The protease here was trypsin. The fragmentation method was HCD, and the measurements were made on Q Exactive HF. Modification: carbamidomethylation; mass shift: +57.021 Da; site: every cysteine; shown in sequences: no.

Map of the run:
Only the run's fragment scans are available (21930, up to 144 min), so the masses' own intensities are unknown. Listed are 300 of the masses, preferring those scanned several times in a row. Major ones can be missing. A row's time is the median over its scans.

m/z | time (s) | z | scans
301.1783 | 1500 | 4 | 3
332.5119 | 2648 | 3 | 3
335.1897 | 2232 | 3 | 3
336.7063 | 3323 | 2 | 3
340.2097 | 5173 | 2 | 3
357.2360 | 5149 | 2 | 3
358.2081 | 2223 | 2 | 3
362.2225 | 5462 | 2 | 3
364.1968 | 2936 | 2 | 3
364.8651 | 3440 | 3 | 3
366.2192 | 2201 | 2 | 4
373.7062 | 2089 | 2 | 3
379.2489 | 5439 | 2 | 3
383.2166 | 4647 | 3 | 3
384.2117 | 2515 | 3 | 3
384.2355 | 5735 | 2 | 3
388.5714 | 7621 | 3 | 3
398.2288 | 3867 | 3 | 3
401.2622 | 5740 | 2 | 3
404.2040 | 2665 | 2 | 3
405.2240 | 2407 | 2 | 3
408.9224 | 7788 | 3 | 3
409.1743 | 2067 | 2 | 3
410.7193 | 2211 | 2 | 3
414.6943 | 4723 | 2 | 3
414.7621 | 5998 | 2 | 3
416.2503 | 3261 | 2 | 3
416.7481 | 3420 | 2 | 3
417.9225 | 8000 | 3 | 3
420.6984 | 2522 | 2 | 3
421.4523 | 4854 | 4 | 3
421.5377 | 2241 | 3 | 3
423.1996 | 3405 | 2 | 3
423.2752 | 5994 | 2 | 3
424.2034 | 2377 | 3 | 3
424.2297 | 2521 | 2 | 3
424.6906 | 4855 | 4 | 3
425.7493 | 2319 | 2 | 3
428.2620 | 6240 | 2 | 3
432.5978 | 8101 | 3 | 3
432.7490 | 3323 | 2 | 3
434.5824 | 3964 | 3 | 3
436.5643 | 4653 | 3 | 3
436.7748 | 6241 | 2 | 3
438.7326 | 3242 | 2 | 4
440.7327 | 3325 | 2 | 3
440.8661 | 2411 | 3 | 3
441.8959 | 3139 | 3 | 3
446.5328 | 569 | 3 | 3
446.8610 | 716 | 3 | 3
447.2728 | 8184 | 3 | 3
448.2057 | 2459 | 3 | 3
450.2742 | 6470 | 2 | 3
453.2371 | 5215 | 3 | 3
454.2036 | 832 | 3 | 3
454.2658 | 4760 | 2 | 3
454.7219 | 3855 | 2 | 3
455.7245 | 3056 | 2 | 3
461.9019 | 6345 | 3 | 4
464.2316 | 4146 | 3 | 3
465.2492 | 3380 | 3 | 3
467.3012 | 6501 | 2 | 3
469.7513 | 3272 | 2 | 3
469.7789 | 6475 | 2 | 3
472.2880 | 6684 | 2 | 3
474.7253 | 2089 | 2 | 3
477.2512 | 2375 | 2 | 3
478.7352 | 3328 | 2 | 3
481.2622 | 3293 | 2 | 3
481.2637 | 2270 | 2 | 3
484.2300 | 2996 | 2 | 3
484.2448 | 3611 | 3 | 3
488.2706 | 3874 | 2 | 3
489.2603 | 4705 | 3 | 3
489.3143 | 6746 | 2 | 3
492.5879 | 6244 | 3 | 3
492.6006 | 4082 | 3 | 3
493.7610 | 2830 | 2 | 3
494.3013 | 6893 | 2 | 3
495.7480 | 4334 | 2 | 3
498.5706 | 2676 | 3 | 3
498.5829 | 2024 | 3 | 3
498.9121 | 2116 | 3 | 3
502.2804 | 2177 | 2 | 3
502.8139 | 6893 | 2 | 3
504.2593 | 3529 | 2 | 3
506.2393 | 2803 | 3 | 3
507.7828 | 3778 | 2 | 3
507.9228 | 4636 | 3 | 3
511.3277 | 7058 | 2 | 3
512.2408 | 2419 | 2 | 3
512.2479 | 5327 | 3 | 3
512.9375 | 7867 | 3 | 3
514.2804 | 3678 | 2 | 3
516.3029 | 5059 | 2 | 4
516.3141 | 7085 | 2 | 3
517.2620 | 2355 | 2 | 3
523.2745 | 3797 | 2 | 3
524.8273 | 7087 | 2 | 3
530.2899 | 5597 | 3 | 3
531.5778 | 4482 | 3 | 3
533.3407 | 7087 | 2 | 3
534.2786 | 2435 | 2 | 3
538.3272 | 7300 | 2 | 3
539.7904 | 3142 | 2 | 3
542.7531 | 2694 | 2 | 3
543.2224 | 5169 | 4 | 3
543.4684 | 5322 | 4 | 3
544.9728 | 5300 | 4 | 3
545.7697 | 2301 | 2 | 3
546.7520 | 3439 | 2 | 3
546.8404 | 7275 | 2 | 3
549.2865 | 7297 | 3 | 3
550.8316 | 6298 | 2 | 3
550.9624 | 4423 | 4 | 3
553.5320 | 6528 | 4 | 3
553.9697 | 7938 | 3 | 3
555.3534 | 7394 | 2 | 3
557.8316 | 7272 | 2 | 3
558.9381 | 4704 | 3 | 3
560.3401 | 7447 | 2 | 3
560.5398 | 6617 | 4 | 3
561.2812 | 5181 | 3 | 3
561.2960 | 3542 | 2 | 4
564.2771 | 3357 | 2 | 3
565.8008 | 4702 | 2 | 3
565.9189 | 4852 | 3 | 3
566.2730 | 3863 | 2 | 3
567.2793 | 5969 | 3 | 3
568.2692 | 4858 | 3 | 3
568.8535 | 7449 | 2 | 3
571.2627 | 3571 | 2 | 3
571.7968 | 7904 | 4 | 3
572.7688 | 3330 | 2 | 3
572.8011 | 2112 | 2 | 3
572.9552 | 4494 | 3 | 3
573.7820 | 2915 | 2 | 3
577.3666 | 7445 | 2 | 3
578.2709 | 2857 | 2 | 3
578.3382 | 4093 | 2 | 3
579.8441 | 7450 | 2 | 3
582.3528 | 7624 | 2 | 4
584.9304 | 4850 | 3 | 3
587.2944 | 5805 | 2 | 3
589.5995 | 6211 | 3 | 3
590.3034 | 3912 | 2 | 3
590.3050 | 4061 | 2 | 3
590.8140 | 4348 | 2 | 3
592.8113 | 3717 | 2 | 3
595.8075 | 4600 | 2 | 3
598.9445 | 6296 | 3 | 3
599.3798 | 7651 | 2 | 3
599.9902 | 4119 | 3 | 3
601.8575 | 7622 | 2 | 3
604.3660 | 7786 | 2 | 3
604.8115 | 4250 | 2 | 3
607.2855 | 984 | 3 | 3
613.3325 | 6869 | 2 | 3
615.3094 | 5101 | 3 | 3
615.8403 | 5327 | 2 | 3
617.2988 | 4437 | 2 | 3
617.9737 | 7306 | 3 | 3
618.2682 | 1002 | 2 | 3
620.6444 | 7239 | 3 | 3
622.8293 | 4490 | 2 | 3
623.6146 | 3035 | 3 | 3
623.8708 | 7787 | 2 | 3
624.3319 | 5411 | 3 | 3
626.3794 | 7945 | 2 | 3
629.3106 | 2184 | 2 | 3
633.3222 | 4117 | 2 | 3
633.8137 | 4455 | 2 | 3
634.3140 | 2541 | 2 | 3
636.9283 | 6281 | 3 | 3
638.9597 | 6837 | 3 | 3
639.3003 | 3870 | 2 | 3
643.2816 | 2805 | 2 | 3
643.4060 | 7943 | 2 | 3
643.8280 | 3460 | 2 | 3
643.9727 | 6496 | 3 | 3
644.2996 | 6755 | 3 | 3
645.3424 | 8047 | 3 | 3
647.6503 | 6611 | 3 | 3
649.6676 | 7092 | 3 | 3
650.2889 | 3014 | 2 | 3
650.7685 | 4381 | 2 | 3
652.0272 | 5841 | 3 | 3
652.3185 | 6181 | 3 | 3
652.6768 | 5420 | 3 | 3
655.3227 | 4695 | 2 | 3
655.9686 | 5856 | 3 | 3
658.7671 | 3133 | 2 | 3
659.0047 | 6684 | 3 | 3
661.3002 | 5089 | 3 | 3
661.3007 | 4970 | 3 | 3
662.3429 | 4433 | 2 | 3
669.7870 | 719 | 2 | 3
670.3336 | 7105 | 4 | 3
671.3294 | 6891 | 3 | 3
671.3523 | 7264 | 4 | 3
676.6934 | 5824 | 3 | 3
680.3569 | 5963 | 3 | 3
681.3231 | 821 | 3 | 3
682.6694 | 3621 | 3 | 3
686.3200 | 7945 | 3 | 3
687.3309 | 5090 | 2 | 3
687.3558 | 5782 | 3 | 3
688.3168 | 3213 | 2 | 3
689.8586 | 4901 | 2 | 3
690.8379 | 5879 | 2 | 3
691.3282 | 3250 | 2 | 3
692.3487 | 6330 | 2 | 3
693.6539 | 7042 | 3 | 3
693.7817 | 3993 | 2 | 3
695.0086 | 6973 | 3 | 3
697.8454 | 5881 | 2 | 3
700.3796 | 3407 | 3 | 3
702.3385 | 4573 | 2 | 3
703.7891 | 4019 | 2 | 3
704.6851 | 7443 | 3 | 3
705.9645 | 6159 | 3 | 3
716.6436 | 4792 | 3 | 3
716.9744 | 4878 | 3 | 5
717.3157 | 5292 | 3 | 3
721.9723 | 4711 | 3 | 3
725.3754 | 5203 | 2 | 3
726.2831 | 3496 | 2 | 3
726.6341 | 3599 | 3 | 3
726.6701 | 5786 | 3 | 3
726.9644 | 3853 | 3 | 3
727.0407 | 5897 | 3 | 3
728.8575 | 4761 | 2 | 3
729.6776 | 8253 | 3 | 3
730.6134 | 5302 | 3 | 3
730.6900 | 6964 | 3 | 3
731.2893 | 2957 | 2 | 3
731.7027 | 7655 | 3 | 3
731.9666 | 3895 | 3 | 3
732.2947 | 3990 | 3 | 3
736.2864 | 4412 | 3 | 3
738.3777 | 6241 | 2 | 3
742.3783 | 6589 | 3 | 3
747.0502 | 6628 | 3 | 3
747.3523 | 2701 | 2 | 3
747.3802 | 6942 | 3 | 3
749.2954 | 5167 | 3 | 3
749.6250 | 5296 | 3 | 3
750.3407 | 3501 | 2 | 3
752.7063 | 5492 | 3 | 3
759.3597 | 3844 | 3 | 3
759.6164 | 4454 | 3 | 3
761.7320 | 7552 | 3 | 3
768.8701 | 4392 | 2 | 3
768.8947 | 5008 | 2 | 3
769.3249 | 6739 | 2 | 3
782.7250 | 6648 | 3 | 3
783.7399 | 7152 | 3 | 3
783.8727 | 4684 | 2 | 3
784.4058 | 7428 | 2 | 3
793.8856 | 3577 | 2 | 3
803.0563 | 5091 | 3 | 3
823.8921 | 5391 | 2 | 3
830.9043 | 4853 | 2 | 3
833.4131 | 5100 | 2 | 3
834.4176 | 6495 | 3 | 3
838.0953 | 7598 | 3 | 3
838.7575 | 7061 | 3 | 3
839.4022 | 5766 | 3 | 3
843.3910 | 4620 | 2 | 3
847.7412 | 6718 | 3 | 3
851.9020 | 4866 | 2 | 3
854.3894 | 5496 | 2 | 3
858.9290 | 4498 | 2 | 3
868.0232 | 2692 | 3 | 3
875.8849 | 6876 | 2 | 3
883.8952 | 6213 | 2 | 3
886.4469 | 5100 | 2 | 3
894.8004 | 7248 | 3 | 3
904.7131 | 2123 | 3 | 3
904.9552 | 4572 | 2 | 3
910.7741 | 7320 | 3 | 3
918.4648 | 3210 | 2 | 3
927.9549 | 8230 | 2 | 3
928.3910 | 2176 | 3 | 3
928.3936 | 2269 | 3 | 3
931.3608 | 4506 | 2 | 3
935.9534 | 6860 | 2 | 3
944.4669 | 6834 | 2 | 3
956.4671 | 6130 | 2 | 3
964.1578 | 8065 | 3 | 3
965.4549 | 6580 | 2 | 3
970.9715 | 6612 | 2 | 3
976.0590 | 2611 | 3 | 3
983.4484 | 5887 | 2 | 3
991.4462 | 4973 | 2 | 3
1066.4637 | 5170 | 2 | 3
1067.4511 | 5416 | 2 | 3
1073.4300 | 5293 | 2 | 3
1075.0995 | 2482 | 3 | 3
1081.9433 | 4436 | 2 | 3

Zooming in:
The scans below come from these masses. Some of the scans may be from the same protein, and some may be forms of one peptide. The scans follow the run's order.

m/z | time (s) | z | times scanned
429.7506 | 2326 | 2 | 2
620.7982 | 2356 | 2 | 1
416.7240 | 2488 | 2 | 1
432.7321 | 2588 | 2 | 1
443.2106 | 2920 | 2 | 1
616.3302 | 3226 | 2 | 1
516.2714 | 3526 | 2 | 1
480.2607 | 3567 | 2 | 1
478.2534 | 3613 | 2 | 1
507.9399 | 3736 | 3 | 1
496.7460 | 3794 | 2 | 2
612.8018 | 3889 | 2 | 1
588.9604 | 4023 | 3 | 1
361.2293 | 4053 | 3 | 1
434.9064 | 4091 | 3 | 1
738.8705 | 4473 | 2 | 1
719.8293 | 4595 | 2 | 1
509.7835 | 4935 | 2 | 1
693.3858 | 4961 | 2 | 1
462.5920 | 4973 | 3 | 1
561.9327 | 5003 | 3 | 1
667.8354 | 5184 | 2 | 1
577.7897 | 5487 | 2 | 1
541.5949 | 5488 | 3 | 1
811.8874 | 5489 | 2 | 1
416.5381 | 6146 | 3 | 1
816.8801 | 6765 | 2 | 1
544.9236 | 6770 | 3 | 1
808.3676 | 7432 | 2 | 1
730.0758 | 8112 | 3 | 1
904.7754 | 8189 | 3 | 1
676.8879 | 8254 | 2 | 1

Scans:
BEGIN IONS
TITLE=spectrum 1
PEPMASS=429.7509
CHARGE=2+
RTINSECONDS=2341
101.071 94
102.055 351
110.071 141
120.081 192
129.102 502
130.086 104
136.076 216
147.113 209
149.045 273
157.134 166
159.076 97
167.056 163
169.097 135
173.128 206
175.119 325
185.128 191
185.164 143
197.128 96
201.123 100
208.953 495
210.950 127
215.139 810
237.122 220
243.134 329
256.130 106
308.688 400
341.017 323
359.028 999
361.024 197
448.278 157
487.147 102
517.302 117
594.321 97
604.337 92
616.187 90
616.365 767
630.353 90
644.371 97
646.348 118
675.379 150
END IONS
Leading candidate: IEPASLTK
Assignment confidence: 90%
Interpreted peaks: 102.055 = imm E, 129.102 = y1-18, 130.086 = y1-17, 147.113 = y1, 215.139 = a2, 243.134 = b2, 256.130 = internal-PAS, 308.688 = y6(2+), 448.278 = y4, 616.365 = y6

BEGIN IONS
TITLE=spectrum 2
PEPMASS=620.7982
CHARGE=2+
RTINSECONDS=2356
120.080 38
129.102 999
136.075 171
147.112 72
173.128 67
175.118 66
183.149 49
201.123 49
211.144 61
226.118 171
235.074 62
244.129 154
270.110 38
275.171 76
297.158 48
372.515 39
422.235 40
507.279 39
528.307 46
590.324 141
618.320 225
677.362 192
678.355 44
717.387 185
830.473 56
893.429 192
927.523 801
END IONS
Leading candidate: LSM(ox)SESPAFQK
Assignment confidence: 99%
Interpreted peaks: 120.080 = imm F, 129.102 = y1-18, 147.112 = y1, 173.128 = a2, 201.123 = b2, 275.171 = y2, 422.235 = y3, 590.324 = y5, 677.362 = y6, 893.429 = y8

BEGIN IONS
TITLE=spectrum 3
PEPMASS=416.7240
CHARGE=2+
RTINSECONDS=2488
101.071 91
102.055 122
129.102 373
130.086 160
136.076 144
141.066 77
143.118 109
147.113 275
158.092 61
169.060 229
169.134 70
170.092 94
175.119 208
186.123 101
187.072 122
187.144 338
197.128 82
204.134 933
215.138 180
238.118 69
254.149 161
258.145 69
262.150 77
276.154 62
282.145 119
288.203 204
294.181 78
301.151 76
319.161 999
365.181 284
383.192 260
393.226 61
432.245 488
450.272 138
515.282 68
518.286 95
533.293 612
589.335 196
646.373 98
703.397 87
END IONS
Leading candidate: EGLTIDGK
Assignment confidence: 99%
Interpreted peaks: 102.055 = a1, 129.102 = y1-18, 130.086 = y1-17, 147.113 = y1, 169.060 = b2-18, 186.123 = y2-18, 187.072 = b2, 187.144 = internal-LT-28, 197.128 = internal-LT-18, 204.134 = y2, 215.138 = internal-LT, 258.145 = y5-18(2+), 282.145 = b3-18, 301.151 = y3-18, 319.161 = y3, 383.192 = b4-18, 432.245 = y4, 515.282 = y5-18, 533.293 = y5, 646.373 = y6, 703.397 = y7

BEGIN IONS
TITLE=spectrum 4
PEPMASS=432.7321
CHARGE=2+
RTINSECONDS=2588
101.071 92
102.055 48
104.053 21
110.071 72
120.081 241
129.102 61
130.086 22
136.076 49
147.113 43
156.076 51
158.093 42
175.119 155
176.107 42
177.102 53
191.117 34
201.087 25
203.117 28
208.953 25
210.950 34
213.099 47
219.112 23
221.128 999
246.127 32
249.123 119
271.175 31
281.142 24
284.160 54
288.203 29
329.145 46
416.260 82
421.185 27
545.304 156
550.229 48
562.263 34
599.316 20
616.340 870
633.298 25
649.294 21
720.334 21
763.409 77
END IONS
Leading candidate: TFAEQIR
Assignment confidence: 99%
Interpreted peaks: 101.071 = imm Q, 102.055 = imm E, 120.081 = imm F, 158.093 = y1-17, 175.119 = y1, 191.117 = internal-FA-28, 201.087 = internal-AE, 219.112 = internal-FA, 221.128 = a2, 249.123 = b2, 271.175 = y2-17, 288.203 = y2, 329.145 = internal-AEQ, 416.260 = y3, 545.304 = y4, 599.316 = y5-17, 616.340 = y5, 763.409 = y6
Looks chimeric with: QALHEAVEMDR, charge 3, m/z 433.54; its peaks: 421.185 = y3, 550.229 = y4, 649.294 = y5, 720.334 = y6

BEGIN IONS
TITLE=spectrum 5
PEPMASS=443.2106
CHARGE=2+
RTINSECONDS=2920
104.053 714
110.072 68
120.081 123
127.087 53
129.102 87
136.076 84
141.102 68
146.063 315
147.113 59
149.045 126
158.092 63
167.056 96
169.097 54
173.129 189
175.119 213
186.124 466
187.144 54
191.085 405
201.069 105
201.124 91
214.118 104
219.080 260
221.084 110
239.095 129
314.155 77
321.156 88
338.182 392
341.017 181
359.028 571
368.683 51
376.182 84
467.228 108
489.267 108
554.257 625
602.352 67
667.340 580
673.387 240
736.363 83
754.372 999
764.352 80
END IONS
Leading candidate: MSLSEYR
Assignment confidence: 99%
Interpreted peaks: 104.053 = imm M, 136.076 = imm Y, 158.092 = y1-17, 173.129 = internal-SL-28, 175.119 = y1, 191.085 = a2, 201.069 = b2-18, 201.124 = internal-SL, 219.080 = b2, 314.155 = b3-18, 321.156 = y2-17, 338.182 = y2, 368.683 = y6-18(2+), 467.228 = y3, 554.257 = y4, 667.340 = y5, 736.363 = y6-18, 754.372 = y6

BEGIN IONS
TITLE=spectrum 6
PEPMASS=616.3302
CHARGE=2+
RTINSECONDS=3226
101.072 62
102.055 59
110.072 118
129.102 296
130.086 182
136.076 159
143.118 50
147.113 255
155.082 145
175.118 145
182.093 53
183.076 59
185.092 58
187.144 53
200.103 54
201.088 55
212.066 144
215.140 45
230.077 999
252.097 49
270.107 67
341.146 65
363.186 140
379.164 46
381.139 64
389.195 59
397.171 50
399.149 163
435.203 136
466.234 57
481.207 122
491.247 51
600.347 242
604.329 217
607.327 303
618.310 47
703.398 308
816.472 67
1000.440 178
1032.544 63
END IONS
Leading candidate: QADTIVLQTDK
Assignment confidence: 99%
Interpreted peaks: 101.072 = a1, 129.102 = y1-18, 130.086 = y1-17, 147.113 = y1, 182.093 = b2-18, 183.076 = b2-17, 200.103 = b2, 363.186 = y3, 399.149 = b4-17, 491.247 = y4, 604.329 = y5, 607.327 = precursor-18(2+), 703.398 = y6, 816.472 = y7, 1032.544 = y9

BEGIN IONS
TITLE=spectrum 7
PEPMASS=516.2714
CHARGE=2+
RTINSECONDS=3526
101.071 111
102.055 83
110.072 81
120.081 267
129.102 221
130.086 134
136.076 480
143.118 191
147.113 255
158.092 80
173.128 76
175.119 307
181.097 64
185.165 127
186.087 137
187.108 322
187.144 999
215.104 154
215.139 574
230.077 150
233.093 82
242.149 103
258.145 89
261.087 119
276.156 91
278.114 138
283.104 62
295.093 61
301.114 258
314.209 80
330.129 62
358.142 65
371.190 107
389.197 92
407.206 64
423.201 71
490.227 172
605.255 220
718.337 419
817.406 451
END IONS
Leading candidate: TLVLDEADR
Assignment confidence: 99%
Interpreted peaks: 102.055 = imm E, 158.092 = y1-17, 175.119 = y1, 187.144 = a2, 215.139 = b2, 314.209 = b3, 490.227 = y4, 605.255 = y5, 718.337 = y6, 817.406 = y7

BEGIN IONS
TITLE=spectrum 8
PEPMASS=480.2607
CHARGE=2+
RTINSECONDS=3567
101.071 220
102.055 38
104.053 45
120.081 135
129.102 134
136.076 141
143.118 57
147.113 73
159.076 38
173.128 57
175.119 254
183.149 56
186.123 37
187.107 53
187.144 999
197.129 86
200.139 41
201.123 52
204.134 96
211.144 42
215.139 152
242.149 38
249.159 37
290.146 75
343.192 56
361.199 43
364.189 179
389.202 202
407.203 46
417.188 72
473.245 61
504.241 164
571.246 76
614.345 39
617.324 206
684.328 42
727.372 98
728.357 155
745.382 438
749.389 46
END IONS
Leading candidate: TIQLDVDR
Assignment confidence: 99%
Interpreted peaks: 101.071 = imm Q, 175.119 = y1, 187.144 = a2, 197.129 = b2-18, 215.139 = b2, 242.149 = internal-IQ, 290.146 = y2, 364.189 = y6-18(2+), 504.241 = y4, 617.324 = y5, 727.372 = y6-18, 728.357 = y6-17, 745.382 = y6

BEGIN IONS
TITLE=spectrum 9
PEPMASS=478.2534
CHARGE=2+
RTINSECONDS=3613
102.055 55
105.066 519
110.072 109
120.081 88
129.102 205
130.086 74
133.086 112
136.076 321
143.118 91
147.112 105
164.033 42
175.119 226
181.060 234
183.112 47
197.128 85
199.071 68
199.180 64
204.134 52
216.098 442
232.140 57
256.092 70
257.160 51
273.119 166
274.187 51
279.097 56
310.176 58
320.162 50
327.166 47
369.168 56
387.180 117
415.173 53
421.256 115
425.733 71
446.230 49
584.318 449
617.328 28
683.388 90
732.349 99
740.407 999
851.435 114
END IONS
Leading candidate: SQGVYFVR
Assignment confidence: 99%
Interpreted peaks: 120.081 = imm F, 136.076 = imm Y, 175.119 = y1, 199.071 = b2-17, 216.098 = b2, 256.092 = b3-17, 257.160 = y2-17, 273.119 = b3, 274.187 = y2, 320.162 = internal-GVY, 421.256 = y3, 584.318 = y4, 683.388 = y5, 740.407 = y6, 851.435 = y7-17

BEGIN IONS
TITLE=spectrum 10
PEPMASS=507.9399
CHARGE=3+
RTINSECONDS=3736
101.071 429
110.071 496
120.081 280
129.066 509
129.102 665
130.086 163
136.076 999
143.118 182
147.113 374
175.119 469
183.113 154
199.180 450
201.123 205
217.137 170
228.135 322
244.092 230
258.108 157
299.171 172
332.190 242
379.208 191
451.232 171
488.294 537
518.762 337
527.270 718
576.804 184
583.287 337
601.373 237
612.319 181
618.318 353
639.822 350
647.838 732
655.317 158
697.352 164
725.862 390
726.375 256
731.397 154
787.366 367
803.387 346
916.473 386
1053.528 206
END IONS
Leading candidate: AGVAAVHLEDQVGQK
Assignment confidence: 99%
Interpreted peaks: 101.071 = a2, 110.071 = imm H, 129.066 = b2, 129.102 = y1-18, 130.086 = y1-17, 147.113 = y1, 228.135 = b3, 244.092 = internal-DQ, 299.171 = b4, 332.190 = y3, 379.208 = internal-AAVH, 518.762 = y9-17(2+), 527.270 = y9(2+), 576.804 = y10(2+), 612.319 = y11(2+), 647.838 = y12(2+), 803.387 = y7, 916.473 = y8, 1053.528 = y9

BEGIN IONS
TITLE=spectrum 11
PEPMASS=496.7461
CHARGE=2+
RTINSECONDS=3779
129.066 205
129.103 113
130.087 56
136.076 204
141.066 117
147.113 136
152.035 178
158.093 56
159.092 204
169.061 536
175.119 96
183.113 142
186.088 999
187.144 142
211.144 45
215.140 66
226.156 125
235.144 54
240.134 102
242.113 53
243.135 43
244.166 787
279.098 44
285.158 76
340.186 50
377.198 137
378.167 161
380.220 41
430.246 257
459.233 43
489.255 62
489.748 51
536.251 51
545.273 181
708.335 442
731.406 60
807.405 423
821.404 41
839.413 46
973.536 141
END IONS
Leading candidate: GQVYDWPK
Assignment confidence: 99%
Interpreted peaks: 129.103 = y1-18, 130.087 = y1-17, 136.076 = imm Y, 147.113 = y1, 158.093 = a2, 159.092 = imm W, 169.061 = b2-17, 186.088 = b2, 226.156 = y2-18, 244.166 = y2, 279.098 = internal-YD, 285.158 = b3, 378.167 = internal-VYD, 430.246 = y3, 459.233 = y7-18(2+), 545.273 = y4, 708.335 = y5, 807.405 = y6

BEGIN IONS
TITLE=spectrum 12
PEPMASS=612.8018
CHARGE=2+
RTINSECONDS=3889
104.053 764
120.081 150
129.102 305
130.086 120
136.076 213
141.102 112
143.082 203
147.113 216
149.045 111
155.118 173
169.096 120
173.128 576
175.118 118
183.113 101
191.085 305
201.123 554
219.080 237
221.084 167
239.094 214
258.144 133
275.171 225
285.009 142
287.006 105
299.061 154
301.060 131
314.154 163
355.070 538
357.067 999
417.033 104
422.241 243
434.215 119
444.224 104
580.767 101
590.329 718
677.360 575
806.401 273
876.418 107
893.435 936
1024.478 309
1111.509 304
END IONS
Compared with scan 2, the neutral mass is about 15.99 Da lighter. Shared peaks include scan 2's b2, y1, y2, y3, y5, y6 and y8.
Leading candidate: LSMSESPAFQK
Assignment confidence: 99%
Interpreted peaks: 104.053 = imm M, 120.081 = imm F, 129.102 = y1-18, 130.086 = y1-17, 141.102 = internal-PA-28, 147.113 = y1, 169.096 = internal-PA, 173.128 = a2, 183.113 = b2-18, 191.085 = internal-SM-28, 201.123 = b2, 219.080 = internal-SM, 258.144 = y2-17, 275.171 = y2, 314.154 = b3-18, 422.241 = y3, 444.224 = internal-PAFQ, 590.329 = y5, 677.360 = y6, 806.401 = y7, 893.435 = y8, 1024.478 = y9, 1111.509 = y10

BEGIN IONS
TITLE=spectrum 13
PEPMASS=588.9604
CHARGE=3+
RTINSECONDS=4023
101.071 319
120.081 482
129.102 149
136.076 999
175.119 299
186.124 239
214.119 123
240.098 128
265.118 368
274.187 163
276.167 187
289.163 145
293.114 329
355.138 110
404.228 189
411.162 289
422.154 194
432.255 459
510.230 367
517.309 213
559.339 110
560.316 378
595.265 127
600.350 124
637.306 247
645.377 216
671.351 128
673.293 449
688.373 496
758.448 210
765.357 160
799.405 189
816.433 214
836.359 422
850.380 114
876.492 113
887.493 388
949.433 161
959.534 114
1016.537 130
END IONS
Leading candidate: DSHAVYYLQQQGVTR
Assignment confidence: 99%
Interpreted peaks: 101.071 = imm Q, 136.076 = imm Y, 175.119 = y1, 276.167 = y2, 411.162 = b4, 432.255 = y4, 510.230 = b5, 560.316 = y5, 671.351 = y6-17, 673.293 = b6, 688.373 = y6, 799.405 = y7-17, 816.433 = y7, 836.359 = b7, 949.433 = b8

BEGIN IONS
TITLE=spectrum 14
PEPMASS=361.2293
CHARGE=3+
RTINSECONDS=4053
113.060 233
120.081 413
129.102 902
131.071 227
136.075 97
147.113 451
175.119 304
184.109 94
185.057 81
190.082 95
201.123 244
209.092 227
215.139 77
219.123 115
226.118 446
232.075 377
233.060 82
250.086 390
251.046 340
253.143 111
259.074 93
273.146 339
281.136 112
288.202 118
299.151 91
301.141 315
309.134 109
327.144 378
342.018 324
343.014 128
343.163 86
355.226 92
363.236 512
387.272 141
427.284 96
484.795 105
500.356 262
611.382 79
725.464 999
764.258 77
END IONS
Leading candidate: LDKPQIVLR
Assignment confidence: 99%
Interpreted peaks: 175.119 = y1, 201.123 = a2, 219.123 = b4-17(2+), 288.202 = y2, 355.226 = precursor-18(3+), 363.236 = y6(2+), 387.272 = y3, 427.284 = y7(2+), 484.795 = y8(2+), 500.356 = y4, 611.382 = y5-17, 725.464 = y6

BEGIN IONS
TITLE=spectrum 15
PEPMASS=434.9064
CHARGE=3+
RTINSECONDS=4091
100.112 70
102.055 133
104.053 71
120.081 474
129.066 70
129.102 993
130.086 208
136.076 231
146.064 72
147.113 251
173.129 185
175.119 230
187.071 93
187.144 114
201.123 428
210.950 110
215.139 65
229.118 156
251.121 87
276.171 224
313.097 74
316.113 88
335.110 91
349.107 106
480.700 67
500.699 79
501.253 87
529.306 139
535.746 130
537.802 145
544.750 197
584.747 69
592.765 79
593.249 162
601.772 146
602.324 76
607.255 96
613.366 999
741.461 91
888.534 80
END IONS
Leading candidate: no reliable match

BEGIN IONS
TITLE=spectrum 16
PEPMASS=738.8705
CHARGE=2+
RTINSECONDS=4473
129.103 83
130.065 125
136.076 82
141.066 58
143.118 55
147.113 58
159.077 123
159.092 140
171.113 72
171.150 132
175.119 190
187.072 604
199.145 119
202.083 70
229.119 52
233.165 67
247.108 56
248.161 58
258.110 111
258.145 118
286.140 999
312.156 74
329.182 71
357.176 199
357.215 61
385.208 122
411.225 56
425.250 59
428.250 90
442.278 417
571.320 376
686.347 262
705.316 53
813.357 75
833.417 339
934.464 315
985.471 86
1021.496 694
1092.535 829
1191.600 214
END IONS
Leading candidate: GEVVASTFDEPAVR
Assignment confidence: 99%
Interpreted peaks: 143.118 = internal-VA-28, 159.077 = a2, 171.113 = internal-VA, 171.150 = internal-VV-28, 175.119 = y1, 187.072 = b2, 199.145 = internal-VV, 229.119 = internal-EV, 258.145 = a3, 286.140 = b3, 357.215 = a4, 385.208 = b4, 425.250 = y4-17, 442.278 = y4, 571.320 = y5, 686.347 = y6, 833.417 = y7, 934.464 = y8, 1021.496 = y9, 1092.535 = y10, 1191.600 = y11

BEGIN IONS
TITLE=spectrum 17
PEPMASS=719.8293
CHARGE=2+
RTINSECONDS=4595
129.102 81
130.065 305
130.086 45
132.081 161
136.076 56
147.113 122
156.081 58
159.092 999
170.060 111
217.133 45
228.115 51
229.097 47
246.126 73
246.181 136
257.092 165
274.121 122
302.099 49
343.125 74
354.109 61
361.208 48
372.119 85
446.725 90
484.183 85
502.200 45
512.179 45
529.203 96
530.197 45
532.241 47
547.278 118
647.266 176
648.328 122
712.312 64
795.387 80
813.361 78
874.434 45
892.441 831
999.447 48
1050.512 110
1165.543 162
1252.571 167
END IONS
Leading candidate: WSDGTPFTGEDVK
Assignment confidence: 99%
Interpreted peaks: 129.102 = y1-18, 130.086 = y1-17, 147.113 = y1, 159.092 = imm W, 246.126 = a2, 246.181 = y2, 274.121 = b2, 302.099 = internal-GED, 361.208 = y3, 446.725 = y8(2+), 529.203 = b5-18, 532.241 = internal-PFTGE, 547.278 = y5, 647.266 = internal-PFTGED, 795.387 = y7, 874.434 = y8-18, 892.441 = y8, 1050.512 = y10, 1165.543 = y11, 1252.571 = y12

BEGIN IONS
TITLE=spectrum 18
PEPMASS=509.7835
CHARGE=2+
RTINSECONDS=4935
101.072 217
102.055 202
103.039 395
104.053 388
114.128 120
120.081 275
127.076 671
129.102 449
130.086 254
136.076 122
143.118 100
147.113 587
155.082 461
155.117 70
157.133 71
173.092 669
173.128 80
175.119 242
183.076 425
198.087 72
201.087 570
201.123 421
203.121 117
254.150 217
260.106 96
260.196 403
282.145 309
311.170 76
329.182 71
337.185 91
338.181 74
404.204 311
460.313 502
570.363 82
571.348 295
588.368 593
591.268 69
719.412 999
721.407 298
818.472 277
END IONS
Leading candidate: EAVMQSILK
Assignment confidence: 99%
Interpreted peaks: 101.072 = imm Q, 102.055 = a1, 104.053 = imm M, 129.102 = y1-18, 130.086 = y1-17, 147.113 = y1, 173.092 = a2, 173.128 = internal-SI-28, 183.076 = b2-18, 201.087 = b2, 201.123 = internal-SI, 260.106 = internal-MQ, 260.196 = y2, 282.145 = b3-18, 311.170 = internal-QSI-18, 329.182 = internal-QSI, 460.313 = y4, 570.363 = y5-18, 571.348 = y5-17, 588.368 = y5, 719.412 = y6, 818.472 = y7

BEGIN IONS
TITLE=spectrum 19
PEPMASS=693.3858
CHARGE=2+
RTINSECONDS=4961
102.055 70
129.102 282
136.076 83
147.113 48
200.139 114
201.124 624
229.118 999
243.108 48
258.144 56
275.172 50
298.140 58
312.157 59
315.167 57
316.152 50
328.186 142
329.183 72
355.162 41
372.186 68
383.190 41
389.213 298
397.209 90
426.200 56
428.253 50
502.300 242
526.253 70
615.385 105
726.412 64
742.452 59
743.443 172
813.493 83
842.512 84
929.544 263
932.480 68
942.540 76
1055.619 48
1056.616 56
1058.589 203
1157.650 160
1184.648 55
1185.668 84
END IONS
Leading candidate: VEVESVQILNQK
Assignment confidence: 99%
Interpreted peaks: 102.055 = imm E, 129.102 = y1-18, 147.113 = y1, 201.124 = a2, 229.118 = b2, 243.108 = internal-NQ, 258.144 = y2-17, 275.172 = y2, 298.140 = internal-VES-18, 315.167 = internal-SVQ, 316.152 = internal-VES, 328.186 = b3, 372.186 = y3-17, 389.213 = y3, 428.253 = internal-SVQI, 502.300 = y4, 526.253 = b5-18, 615.385 = y5, 726.412 = y6-17, 743.443 = y6, 842.512 = y7, 929.544 = y8, 1058.589 = y9, 1157.650 = y10

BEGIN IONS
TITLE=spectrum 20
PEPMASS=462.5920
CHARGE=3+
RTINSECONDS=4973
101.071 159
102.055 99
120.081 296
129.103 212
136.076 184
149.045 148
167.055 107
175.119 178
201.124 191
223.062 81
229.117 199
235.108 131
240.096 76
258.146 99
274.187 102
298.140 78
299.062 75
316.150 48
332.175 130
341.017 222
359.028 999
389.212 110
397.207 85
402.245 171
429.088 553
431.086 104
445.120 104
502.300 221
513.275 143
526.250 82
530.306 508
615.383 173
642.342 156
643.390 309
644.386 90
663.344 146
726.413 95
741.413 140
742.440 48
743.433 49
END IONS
Same neutral mass as scan 19, at another charge and at about the same time. Shared peaks include scan 19's b2, y3, y4, y5 and y6.
Leading candidate: VEVESVQILNQK
Assignment confidence: 90%
Interpreted peaks: 101.071 = imm Q, 102.055 = imm E, 129.103 = y1-18, 201.124 = a2, 229.117 = b2, 258.146 = y2-17, 389.212 = y3, 502.300 = y4, 526.250 = b5-18, 615.383 = y5, 726.413 = y6-17, 743.433 = y6

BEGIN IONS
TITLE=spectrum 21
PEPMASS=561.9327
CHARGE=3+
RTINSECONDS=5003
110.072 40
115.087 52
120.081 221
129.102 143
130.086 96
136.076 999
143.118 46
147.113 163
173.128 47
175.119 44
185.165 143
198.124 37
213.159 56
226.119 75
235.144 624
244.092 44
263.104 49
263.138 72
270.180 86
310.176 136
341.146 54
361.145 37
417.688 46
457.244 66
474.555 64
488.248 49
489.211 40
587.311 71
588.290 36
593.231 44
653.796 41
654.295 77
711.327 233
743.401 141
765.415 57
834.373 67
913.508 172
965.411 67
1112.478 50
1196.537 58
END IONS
Leading candidate: YVPQDHDQLMFYK
Assignment confidence: 99%
Interpreted peaks: 110.072 = imm H, 120.081 = imm F, 129.102 = y1-18, 130.086 = y1-17, 136.076 = imm Y, 147.113 = y1, 198.124 = internal-PQ-28, 226.119 = internal-PQ, 235.144 = a2, 244.092 = internal-QD, 263.138 = b2, 310.176 = y2, 341.146 = internal-PQD, 457.244 = y3, 474.555 = y11(3+), 488.248 = b4, 588.290 = y4, 593.231 = internal-PQDHD, 653.796 = y10-18(2+), 654.295 = y10-17(2+), 711.327 = y11(2+), 965.411 = b8-18, 1196.537 = y9

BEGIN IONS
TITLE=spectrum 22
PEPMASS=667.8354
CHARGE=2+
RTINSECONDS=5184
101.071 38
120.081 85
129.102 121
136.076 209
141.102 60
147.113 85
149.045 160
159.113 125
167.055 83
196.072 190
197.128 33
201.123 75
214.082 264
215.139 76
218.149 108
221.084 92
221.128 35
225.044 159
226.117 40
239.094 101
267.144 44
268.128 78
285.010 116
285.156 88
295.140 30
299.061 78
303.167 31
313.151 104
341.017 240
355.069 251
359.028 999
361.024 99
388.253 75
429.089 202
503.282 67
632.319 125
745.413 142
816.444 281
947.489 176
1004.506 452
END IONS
Leading candidate: GSSVGMALEDAVAK
Assignment confidence: 99%
Interpreted peaks: 129.102 = y1-18, 147.113 = y1, 201.123 = y2-17, 214.082 = b3-18, 218.149 = y2, 313.151 = b4-18, 388.253 = y4, 503.282 = y5, 632.319 = y6, 745.413 = y7, 816.444 = y8, 947.489 = y9, 1004.506 = y10

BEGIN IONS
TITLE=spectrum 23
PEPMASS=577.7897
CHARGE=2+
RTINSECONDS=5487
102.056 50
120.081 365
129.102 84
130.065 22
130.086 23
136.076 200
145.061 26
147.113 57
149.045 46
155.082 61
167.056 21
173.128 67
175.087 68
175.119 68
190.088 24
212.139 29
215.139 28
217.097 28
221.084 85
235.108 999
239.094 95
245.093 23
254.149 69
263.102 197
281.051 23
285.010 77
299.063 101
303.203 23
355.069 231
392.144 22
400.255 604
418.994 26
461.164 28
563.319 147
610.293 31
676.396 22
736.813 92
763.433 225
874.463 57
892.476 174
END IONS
Leading candidate: DFESLYPGVK
Assignment confidence: 99%
Interpreted peaks: 102.056 = imm E, 120.081 = imm F, 129.102 = y1-18, 130.086 = y1-17, 136.076 = imm Y, 147.113 = y1, 155.082 = internal-PG, 235.108 = a2, 245.093 = b2-18, 254.149 = internal-PGV, 263.102 = b2, 303.203 = y3, 392.144 = b3, 400.255 = y4, 461.164 = b4-18, 563.319 = y5, 676.396 = y6, 763.433 = y7, 874.463 = y8-18, 892.476 = y8

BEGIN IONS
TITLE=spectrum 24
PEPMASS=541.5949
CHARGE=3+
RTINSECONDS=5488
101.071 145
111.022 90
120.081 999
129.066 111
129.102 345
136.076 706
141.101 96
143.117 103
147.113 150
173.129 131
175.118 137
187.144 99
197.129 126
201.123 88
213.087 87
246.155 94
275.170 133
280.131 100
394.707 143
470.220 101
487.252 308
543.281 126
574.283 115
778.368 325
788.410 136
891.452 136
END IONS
Leading candidate: IDDPYQIGFSPDQK
Assignment confidence: 90%
Interpreted peaks: 101.071 = imm Q, 120.081 = imm F, 129.102 = y1-18, 136.076 = imm Y, 147.113 = y1, 201.123 = a2, 213.087 = internal-DP, 275.170 = y2, 470.220 = y4-17, 487.252 = y4, 574.283 = y5, 778.368 = y7, 891.452 = y8

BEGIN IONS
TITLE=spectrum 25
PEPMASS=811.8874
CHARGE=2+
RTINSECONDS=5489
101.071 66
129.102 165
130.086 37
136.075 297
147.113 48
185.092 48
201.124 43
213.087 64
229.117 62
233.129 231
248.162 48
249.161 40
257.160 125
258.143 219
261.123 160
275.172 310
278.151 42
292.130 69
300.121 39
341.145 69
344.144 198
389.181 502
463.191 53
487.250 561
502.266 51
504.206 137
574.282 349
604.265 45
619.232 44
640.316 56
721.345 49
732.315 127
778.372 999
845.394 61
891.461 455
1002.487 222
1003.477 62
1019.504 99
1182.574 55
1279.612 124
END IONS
Same neutral mass as scan 24, in a different charge state and at about the same time. The peaks in common include scan 24's y1, y2, y4, y5, y7 and y8.
Leading candidate: IDDPYQIGFSPDQK
Assignment confidence: 99%
Interpreted peaks: 101.071 = imm Q, 129.102 = y1-18, 130.086 = y1-17, 136.075 = imm Y, 147.113 = y1, 185.092 = internal-SP, 201.124 = a2, 213.087 = internal-DP, 229.117 = b2, 233.129 = internal-PY-28, 257.160 = y2-18, 258.143 = y2-17, 261.123 = internal-PY, 275.172 = y2, 292.130 = internal-YQ, 341.145 = internal-PDQ, 344.144 = b3, 389.181 = internal-PYQ, 487.250 = y4, 502.266 = internal-PYQI, 504.206 = internal-DPYQ, 574.282 = y5, 604.265 = b5, 640.316 = y11(2+), 721.345 = y6, 732.315 = b6, 778.372 = y7, 845.394 = b7, 891.461 = y8, 1002.487 = y9-17, 1019.504 = y9, 1182.574 = y10, 1279.612 = y11

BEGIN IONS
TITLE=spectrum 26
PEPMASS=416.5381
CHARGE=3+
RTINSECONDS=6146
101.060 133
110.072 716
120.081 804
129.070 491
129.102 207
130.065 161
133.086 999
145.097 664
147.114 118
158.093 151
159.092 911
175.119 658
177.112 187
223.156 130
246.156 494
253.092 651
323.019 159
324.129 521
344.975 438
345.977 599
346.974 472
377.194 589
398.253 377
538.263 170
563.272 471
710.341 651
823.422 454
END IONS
Leading candidate: TADHLFWMAR
Assignment confidence: 99%
Interpreted peaks: 110.072 = imm H, 120.081 = imm F, 145.097 = a2, 158.093 = y1-17, 159.092 = imm W, 175.119 = y1, 246.156 = y2, 253.092 = internal-DH, 324.129 = internal-ADH, 377.194 = y3, 538.263 = b5, 563.272 = y4, 710.341 = y5, 823.422 = y6

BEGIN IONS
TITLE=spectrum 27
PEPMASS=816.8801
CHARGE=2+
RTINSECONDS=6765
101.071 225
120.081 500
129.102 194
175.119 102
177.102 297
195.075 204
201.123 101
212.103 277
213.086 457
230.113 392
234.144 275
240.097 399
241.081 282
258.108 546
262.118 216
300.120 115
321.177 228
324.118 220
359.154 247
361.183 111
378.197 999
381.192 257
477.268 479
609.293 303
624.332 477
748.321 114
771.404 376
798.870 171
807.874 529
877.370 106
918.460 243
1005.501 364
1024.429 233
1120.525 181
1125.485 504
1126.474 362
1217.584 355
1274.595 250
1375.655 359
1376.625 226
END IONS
Leading candidate: QETGPDSFFFVGSSK
Assignment confidence: 99%
Interpreted peaks: 101.071 = a1, 120.081 = imm F, 129.102 = y1-18, 213.086 = internal-PD, 230.113 = a2, 234.144 = y2, 240.097 = b2-18, 241.081 = b2-17, 258.108 = b2, 300.120 = internal-PDS, 321.177 = y3, 359.154 = b3, 378.197 = y4, 477.268 = y5, 609.293 = y11(2+), 624.332 = y6, 771.404 = y7, 807.874 = precursor-18(2+), 918.460 = y8, 1005.501 = y9, 1120.525 = y10, 1217.584 = y11, 1274.595 = y12, 1375.655 = y13

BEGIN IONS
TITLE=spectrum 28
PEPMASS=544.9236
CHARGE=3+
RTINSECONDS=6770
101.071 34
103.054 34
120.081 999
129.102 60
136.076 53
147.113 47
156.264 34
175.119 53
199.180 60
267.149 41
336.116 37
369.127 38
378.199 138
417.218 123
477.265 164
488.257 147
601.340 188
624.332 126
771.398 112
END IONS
The same neutral mass as scan 27, in a different charge state and at about the same time. Shared peaks include that scan's y4, y5, y6 and y7.
Leading candidate: QETGPDSFFFVGSSK
Assignment confidence: 90%
Interpreted peaks: 101.071 = a1, 120.081 = imm F, 129.102 = y1-18, 147.113 = y1, 378.199 = y4, 477.265 = y5, 624.332 = y6, 771.398 = y7

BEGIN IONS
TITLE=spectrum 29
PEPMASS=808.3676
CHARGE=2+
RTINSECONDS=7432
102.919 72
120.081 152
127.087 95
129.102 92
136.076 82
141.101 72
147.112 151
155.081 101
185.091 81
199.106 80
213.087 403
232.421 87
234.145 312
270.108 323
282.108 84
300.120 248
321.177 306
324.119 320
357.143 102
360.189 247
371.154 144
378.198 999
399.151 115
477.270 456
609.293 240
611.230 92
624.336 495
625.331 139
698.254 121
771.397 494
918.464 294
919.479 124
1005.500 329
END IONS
Relative to scan 27, the neutral mass is about 17.02 Da lighter. Shared peaks include scan 27's y3, y4, y5, y6, y7, y8, y9 and y11(2+).
Leading candidate: (pyro)-QETGPDSFFFVGSSK
Assignment confidence: 98%
Interpreted peaks: 120.081 = imm F, 127.087 = internal-GP-28, 129.102 = y1-18, 147.112 = y1, 155.081 = internal-GP, 213.087 = a2, 234.145 = y2, 270.108 = internal-GPD, 282.108 = internal-PDS-18, 300.120 = internal-PDS, 321.177 = y3, 324.119 = b3-18, 357.143 = internal-GPDS, 360.189 = y4-18, 371.154 = a4, 378.198 = y4, 399.151 = b4, 477.270 = y5, 609.293 = y11(2+), 611.230 = b6, 624.336 = y6, 698.254 = b7, 771.397 = y7, 918.464 = y8, 1005.500 = y9

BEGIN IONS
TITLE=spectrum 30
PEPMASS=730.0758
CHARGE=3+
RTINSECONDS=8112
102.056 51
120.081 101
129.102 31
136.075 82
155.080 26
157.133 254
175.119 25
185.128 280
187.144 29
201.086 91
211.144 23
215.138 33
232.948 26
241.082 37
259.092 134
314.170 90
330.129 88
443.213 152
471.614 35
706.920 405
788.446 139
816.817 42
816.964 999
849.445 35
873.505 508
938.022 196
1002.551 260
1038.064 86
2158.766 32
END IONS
Leading candidate: not identified

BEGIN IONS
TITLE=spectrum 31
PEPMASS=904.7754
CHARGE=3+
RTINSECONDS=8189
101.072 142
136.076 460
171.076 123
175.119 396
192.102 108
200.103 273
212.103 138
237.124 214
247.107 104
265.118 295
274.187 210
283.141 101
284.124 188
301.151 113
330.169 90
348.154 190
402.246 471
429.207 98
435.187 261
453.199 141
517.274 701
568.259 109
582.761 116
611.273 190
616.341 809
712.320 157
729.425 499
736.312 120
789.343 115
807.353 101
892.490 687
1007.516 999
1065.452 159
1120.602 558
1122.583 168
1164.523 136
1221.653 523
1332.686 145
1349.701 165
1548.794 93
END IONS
Leading candidate: YTTSPADAGSNVGAAQTLDYVVQ(deam)QVR
Assignment confidence: 90%
Alternative assignments: YTTSPADAGSNVGAAQTLDYVVQQ(deam)VR (prob. 5%)
Interpreted peaks under the best match: 101.072 = imm Q, 136.076 = imm Y, 175.119 = y1, 200.103 = internal-AQ, 237.124 = a2, 247.107 = b2-18, 265.118 = b2, 274.187 = y2, 283.141 = internal-SNV-18, 284.124 = internal-PAD, 301.151 = internal-SNV, 330.169 = internal-TLD, 348.154 = b3-18, 402.246 = y3, 435.187 = b4-18, 453.199 = b4, 729.425 = y6, 736.312 = b7, 789.343 = b8-18, 807.353 = b8, 892.490 = y7, 1007.516 = y8, 1065.452 = b11, 1120.602 = y9, 1164.523 = b12, 1221.653 = y10, 1332.686 = y11-17, 1349.701 = y11, 1548.794 = y14

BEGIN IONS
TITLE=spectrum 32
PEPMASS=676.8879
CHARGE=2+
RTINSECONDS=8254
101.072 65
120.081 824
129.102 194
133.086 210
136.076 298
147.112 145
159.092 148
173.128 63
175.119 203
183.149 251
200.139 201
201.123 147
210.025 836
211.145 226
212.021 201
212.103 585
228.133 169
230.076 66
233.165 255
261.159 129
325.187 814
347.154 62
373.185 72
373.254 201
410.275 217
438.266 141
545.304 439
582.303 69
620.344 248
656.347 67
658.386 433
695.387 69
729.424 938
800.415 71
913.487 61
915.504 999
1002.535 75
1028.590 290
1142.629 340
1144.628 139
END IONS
Leading candidate: LPNLWAIGDVVR
Assignment confidence: 99%
Interpreted peaks: 159.092 = imm W, 175.119 = y1, 183.149 = a2, 200.139 = internal-NL-28, 211.145 = b2, 212.103 = internal-PN, 228.133 = internal-NL, 325.187 = b3, 373.254 = y3, 410.275 = a4, 438.266 = b4, 545.304 = y5, 582.303 = internal-PNLWA, 620.344 = y11(2+), 658.386 = y6, 695.387 = b6, 729.424 = y7, 915.504 = y8, 1028.590 = y9, 1142.629 = y10

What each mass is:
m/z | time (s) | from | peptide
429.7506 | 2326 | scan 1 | IEPASLTK
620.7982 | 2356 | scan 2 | LSM(ox)SESPAFQK
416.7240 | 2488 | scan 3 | EGLTIDGK
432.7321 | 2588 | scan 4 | TFAEQIR
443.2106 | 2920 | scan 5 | MSLSEYR
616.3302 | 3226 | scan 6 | QADTIVLQTDK
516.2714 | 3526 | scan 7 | TLVLDEADR
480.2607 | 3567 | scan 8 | TIQLDVDR
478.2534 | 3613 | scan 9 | SQGVYFVR
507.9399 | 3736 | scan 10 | AGVAAVHLEDQVGQK
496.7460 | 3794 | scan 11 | GQVYDWPK
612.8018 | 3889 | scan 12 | LSMSESPAFQK
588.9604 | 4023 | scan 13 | DSHAVYYLQQQGVTR
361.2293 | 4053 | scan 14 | LDKPQIVLR
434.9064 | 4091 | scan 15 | unassigned
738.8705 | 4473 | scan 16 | GEVVASTFDEPAVR
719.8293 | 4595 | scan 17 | WSDGTPFTGEDVK
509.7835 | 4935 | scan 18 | EAVMQSILK
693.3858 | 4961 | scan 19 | VEVESVQILNQK
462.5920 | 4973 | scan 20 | VEVESVQILNQK
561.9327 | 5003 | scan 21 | YVPQDHDQLMFYK
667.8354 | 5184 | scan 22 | GSSVGMALEDAVAK
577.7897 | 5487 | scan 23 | DFESLYPGVK
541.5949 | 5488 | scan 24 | IDDPYQIGFSPDQK
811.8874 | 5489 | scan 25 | IDDPYQIGFSPDQK
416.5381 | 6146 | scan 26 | TADHLFWMAR
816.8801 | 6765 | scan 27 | QETGPDSFFFVGSSK
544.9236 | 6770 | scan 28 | QETGPDSFFFVGSSK
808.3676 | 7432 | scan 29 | (pyro)-QETGPDSFFFVGSSK
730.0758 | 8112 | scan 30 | unassigned
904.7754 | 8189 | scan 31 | YTTSPADAGSNVGAAQTLDYVVQ(deam)QVR (site uncertain)
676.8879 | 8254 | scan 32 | LPNLWAIGDVVR